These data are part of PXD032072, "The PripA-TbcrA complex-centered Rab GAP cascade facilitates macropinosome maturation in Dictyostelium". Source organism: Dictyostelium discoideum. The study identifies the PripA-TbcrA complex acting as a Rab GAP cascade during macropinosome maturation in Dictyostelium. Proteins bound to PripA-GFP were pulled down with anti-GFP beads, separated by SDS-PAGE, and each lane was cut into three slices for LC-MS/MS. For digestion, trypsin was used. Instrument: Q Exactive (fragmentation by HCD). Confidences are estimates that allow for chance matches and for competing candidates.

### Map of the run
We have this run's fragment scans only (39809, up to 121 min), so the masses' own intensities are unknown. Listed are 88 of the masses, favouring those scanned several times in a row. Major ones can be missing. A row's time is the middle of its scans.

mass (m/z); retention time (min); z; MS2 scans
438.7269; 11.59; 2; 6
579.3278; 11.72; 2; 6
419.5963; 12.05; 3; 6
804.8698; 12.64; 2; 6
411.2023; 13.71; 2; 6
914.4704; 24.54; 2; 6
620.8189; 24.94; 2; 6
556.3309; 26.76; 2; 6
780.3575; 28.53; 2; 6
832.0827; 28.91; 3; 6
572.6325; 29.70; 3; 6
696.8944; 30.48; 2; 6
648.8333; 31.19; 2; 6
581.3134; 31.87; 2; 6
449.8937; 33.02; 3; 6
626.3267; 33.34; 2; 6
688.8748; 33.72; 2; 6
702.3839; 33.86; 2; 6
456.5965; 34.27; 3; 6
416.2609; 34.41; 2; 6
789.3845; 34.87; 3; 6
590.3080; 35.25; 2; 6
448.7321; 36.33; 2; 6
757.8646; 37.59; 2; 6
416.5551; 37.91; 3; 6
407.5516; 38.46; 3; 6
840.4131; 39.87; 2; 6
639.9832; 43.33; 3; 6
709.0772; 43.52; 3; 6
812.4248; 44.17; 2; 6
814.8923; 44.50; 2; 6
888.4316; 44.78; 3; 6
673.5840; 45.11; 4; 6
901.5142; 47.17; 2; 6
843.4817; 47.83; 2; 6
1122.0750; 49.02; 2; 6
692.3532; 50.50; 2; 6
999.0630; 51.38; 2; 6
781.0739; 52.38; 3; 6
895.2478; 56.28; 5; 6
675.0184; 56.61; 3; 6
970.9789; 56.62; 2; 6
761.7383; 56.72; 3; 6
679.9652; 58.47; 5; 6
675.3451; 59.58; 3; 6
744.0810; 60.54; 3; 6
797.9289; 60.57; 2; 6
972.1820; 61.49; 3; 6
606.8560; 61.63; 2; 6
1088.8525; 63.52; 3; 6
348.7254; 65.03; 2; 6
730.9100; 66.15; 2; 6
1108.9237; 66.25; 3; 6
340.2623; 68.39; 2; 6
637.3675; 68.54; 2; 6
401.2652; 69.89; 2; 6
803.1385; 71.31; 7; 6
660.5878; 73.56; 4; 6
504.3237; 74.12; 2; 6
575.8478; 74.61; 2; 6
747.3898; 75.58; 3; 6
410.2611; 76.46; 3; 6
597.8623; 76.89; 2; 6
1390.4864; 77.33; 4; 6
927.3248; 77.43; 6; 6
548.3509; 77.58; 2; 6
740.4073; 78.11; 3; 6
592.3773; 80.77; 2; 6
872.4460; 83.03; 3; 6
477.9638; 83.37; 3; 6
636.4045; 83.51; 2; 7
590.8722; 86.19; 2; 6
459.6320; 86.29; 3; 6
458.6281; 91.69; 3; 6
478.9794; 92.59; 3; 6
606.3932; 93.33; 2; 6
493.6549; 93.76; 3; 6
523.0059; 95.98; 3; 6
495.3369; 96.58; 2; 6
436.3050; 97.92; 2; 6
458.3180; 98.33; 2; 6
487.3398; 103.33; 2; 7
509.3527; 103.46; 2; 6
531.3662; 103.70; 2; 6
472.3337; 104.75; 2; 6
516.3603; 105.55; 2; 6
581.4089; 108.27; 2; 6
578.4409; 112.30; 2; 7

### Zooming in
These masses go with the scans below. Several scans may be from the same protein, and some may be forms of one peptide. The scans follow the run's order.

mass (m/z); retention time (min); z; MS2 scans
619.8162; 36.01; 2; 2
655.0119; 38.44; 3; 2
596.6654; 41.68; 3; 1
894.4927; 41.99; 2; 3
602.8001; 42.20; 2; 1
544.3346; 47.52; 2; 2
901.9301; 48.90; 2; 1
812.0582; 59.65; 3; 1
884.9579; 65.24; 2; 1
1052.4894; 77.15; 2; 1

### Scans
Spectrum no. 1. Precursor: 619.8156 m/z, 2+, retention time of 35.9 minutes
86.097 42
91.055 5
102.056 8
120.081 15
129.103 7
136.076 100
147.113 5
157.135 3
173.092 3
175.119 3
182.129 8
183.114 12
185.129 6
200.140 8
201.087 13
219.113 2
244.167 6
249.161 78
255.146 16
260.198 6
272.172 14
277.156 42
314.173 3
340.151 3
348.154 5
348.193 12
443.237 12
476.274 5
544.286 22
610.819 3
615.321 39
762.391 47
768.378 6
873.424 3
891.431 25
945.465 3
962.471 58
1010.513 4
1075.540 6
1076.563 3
Fragment assignments: immonium L/I at 86.097; immonium E at 102.056; immonium F at 120.081; immonium Y at 136.076; LA-CO internal at 157.135; AT internal at 173.092; y(1) at 175.119; LA internal at 185.129; AE internal at 201.087; FA internal at 219.113; a(2) at 249.161; y(2)-NH3 at 255.146; y(2) at 272.172; b(2) at 277.156; LAE internal at 314.173; AEF internal at 348.154; b(3) at 348.193; y(4) at 443.237; y(5) at 544.286; y(6) at 615.321; y(7) at 762.391; y(8)-H2O at 873.424; y(8) at 891.431; y(9) at 962.471
Candidates:
* YLAEFATGNPR (0.99)

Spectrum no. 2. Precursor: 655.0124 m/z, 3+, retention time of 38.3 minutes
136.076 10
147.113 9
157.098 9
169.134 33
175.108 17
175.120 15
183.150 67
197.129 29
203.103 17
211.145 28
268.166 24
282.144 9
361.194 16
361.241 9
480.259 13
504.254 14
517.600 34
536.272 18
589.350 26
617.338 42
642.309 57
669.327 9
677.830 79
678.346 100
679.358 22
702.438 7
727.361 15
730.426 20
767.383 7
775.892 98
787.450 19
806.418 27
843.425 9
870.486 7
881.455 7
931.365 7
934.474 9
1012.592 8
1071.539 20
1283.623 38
Fragment assignments: PV-CO internal at 169.134; a(2) at 175.108; y(1) at 175.120; PL-CO internal at 183.150; PV internal at 197.129; b(2) at 203.103; PL internal at 211.145; PVA internal at 268.166; b(3)-H2O at 282.144; y(4) at 480.259; y(9)^2 at 536.272; y(11)^2 at 642.309; y(12)-NH3^2 at 669.327; y(12)^2 at 677.830; y(13)^2 at 727.361; y(14)-NH3^2 at 767.383; y(14)^2 at 775.892; y(7) at 806.418; y(8) at 934.474; y(9) at 1071.539; y(11) at 1283.623
Candidates:
* TTPLPVAPDHQQPTTFGR (0.99)

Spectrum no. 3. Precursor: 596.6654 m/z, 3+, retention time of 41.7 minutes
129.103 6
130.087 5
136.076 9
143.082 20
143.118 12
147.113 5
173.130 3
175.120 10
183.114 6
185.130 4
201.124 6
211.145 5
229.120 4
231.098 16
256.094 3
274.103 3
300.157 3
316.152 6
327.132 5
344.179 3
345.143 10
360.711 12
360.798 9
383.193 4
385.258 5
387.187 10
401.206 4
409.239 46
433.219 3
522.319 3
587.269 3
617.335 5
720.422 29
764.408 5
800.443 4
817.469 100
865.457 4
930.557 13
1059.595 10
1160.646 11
Fragment assignments: b(2) at 143.082; VT-CO internal at 173.130; y(1) at 175.120; VT-H2O internal at 183.114; IA internal at 185.130; VT internal at 201.124; LP internal at 211.145; DI internal at 229.120; TE internal at 231.098; ASD-H2O internal at 256.094; ASD internal at 274.103; DIA internal at 300.157; SDI internal at 316.152; b(4)-H2O at 327.132; b(4) at 345.143; y(6)^2 at 360.711; y(3) at 385.258; ASDI internal at 387.187; AVTE internal at 401.206; y(7)^2 at 409.239; PPTH internal at 433.219; y(4) at 522.319; y(6) at 720.422; y(7)-NH3 at 800.443; y(7) at 817.469; y(8) at 930.557; y(9) at 1059.595; y(10) at 1160.646
Candidates:
* AASDIAVTELPPTHPIR (0.99)

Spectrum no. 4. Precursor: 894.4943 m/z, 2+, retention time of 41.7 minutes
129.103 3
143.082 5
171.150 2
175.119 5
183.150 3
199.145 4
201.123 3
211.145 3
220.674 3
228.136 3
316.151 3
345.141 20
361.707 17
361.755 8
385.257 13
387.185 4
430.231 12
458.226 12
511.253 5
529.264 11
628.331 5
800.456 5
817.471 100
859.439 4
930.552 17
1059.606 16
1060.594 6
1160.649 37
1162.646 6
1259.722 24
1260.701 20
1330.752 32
Same neutral mass as scan 3, in a different charge state and at about the same time. The peaks in common include scan 3's b(2), b(4), y(1), y(3), y(7), y(8), y(9) and y(10).
Fragment assignments: b(2) at 143.082; y(1) at 175.119; LP-CO internal at 183.150; VT internal at 201.123; LP internal at 211.145; SDI internal at 316.151; b(4) at 345.141; y(3) at 385.257; a(5) at 430.231; b(5) at 458.226; b(6)-H2O at 511.253; b(6) at 529.264; b(7) at 628.331; y(7) at 817.471; y(8) at 930.552; y(9) at 1059.606; y(10) at 1160.649; y(11) at 1259.722; y(12) at 1330.752
Candidates:
* AASDIAVTELPPTHPIR (0.99)

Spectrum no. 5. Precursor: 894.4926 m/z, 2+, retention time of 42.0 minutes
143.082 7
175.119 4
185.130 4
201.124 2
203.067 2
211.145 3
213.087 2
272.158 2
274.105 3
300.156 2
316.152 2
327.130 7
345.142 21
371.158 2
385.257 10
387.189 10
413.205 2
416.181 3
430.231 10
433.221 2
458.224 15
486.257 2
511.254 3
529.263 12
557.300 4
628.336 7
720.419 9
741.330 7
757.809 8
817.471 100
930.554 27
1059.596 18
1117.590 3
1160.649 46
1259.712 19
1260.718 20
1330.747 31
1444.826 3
The same precursor as scan 4 and at about the same time. Shared peaks include scan 4's y(1), y(3), y(7), y(8), y(9), y(10), y(11) and y(12).
Fragment assignments: b(2) at 143.082; y(1) at 175.119; IA internal at 185.130; VT internal at 201.124; SD internal at 203.067; LP internal at 211.145; ASD internal at 274.105; DIA internal at 300.156; SDI internal at 316.152; b(4)-H2O at 327.130; b(4) at 345.142; y(3) at 385.257; ASDI internal at 387.189; a(5) at 430.231; PPTH internal at 433.221; b(5) at 458.224; b(6)-H2O at 511.254; b(6) at 529.263; b(7) at 628.336; y(6) at 720.419; y(7) at 817.471; y(8) at 930.554; y(9) at 1059.596; y(10) at 1160.649; y(11) at 1259.712; y(11)+i at 1260.718; y(12) at 1330.747
Candidates:
* AASDIAVTELPPTHPIR (0.99)

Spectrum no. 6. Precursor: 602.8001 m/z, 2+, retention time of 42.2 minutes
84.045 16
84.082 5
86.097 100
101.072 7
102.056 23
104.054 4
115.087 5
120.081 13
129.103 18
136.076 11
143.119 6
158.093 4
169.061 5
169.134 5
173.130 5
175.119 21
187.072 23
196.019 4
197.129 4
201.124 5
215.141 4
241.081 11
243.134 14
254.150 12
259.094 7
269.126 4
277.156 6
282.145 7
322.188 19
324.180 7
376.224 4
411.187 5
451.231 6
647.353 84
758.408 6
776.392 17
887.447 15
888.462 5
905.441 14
Fragment assignments: immonium E-H2O at 84.045; immonium L/I at 86.097; a(1) at 102.056; immonium F at 120.081; y(1)-NH3 at 158.093; b(2)-H2O at 169.061; PV-CO internal at 169.134; y(1) at 175.119; b(2) at 187.072; PV internal at 197.129; LE-CO internal at 215.141; EE-H2O internal at 241.081; LE internal at 243.134; EE internal at 259.094; b(3)-H2O at 282.145; y(2) at 322.188; y(5)^2 at 324.180; b(4)-H2O at 411.187; y(3) at 451.231; y(5) at 647.353; y(6) at 776.392; y(7) at 905.441
Candidates:
* EGLEEPVEFR (0.99)

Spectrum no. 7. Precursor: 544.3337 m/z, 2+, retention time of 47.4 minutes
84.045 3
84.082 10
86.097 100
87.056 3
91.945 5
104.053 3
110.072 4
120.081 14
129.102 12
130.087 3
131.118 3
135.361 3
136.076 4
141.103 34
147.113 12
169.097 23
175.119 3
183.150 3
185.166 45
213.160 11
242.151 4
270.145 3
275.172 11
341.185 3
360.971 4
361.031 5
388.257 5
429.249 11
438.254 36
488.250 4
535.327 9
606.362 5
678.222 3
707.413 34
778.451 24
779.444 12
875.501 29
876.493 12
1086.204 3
Fragment assignments: immonium K-NH3 at 84.082; immonium L/I at 86.097; immonium F at 120.081; y(1)-H2O at 129.102; y(1)-NH3 at 130.087; PA-CO internal at 141.103; y(1) at 147.113; PA internal at 169.097; a(2) at 185.166; b(2) at 213.160; LGA internal at 242.151; PAT internal at 270.145; y(3) at 275.172; PATA internal at 341.185; y(4) at 388.257; y(9)-H2O^2 at 429.249; y(9)^2 at 438.254; PATAF internal at 488.250; y(5) at 535.327; y(6) at 606.362; y(7) at 707.413; y(8) at 778.451; y(9) at 875.501
Candidates:
* VLPATAFLGAK (0.99)

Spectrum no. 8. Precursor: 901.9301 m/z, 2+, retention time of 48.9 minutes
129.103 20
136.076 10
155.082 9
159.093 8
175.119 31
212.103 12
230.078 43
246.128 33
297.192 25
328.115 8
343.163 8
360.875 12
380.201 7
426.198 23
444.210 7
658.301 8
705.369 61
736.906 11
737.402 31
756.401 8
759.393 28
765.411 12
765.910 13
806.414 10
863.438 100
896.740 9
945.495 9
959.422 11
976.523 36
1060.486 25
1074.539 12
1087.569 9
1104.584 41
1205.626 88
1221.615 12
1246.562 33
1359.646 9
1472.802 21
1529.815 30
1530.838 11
Fragment assignments: y(1)-H2O at 129.103; immonium W at 159.093; b(2) at 230.078; b(3) at 343.163; b(4)-H2O at 426.198; b(4) at 444.210; y(5) at 658.301; y(8) at 959.422; y(9) at 1060.486; y(10) at 1246.562; y(11) at 1359.646
Candidates:
* DNLTLWTSDVHNMEK (0.99)

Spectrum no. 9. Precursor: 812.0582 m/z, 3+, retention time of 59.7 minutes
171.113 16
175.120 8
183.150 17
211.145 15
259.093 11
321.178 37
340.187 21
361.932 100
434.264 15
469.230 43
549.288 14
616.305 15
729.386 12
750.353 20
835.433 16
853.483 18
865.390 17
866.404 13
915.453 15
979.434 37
Fragment assignments: b(2) at 171.113; y(3) at 321.178; EPI internal at 340.187; y(4) at 434.264; EPIE internal at 469.230; y(5) at 549.288; PIEEFI internal at 729.386; y(8) at 865.390; b(8) at 915.453; y(9) at 979.434
Candidates:
* LGEPIEEFIANNQNDNSDLSSK (0.90)

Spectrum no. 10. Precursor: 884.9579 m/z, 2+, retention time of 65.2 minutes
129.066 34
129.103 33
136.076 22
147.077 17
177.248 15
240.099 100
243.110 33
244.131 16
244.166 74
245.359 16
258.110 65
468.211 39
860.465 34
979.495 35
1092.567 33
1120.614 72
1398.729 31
Fragment assignments: y(1)-H2O at 129.103; immonium Y at 136.076; b(2)-H2O at 240.099; NQ internal at 243.110; y(2) at 244.166; b(2) at 258.110; b(4)-H2O at 468.211; y(7) at 860.465; y(9) at 1120.614; y(11) at 1398.729
Candidates:
* EQIDYFINQNLFPK (0.90)

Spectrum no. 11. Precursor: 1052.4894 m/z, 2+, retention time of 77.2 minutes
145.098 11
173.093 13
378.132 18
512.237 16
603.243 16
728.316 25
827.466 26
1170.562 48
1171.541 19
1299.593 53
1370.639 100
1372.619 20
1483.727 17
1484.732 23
Fragment assignments: a(2) at 145.098; b(2) at 173.093; FDD internal at 378.132; y(4) at 512.237; b(6)-H2O at 603.243; y(6) at 728.316; y(10) at 1170.562; y(11) at 1299.593; y(12) at 1370.639; y(13) at 1483.727; y(13)+i at 1484.732
Candidates:
* TAFDDAIAELDTLSEDSYK (0.90)

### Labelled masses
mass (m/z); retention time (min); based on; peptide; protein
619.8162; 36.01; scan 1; YLAEFATGNPR; fttB
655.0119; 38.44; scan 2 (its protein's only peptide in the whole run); TTPLPVAPDHQQPTTFGR; syn7A (rests on one peptide)
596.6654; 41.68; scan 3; AASDIAVTELPPTHPIR; fttB
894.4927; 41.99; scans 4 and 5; AASDIAVTELPPTHPIR; fttB
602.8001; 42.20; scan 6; EGLEEPVEFR; Uncharacterized protein (Q54HG8)
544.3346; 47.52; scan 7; VLPATAFLGAK; NAD-dependent epimerase/dehydratase family protein (Q86HU8)
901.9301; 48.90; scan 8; DNLTLWTSDVHNMEK; fttB
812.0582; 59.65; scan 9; LGEPIEEFIANNQNDNSDLSSK; Uncharacterized protein (Q54HG8)
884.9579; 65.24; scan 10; EQIDYFINQNLFPK; NAD-dependent epimerase/dehydratase family protein (Q86HU8)
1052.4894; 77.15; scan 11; TAFDDAIAELDTLSEDSYK; fttB

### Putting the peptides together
- Scans 1, 3, 4, 5, 8 and 11: 4 peptides of 14-3-3-like protein (fttB, P54632). These scans cover residues 130-140, 153-169, 196-214 and 225-239 of its 252 residues.
- Scans 6 and 9: 2 peptides of Uncharacterized protein (DDB_G0289469, Q54HG8). These scans cover residues 62-71 and 179-200 of its 607 residues.
- Scans 7 and 10: 2 peptides of NAD-dependent epimerase/dehydratase family protein (DDB_G0276473, Q86HU8). These scans cover residues 38-48 and 349-362 of its 363 residues.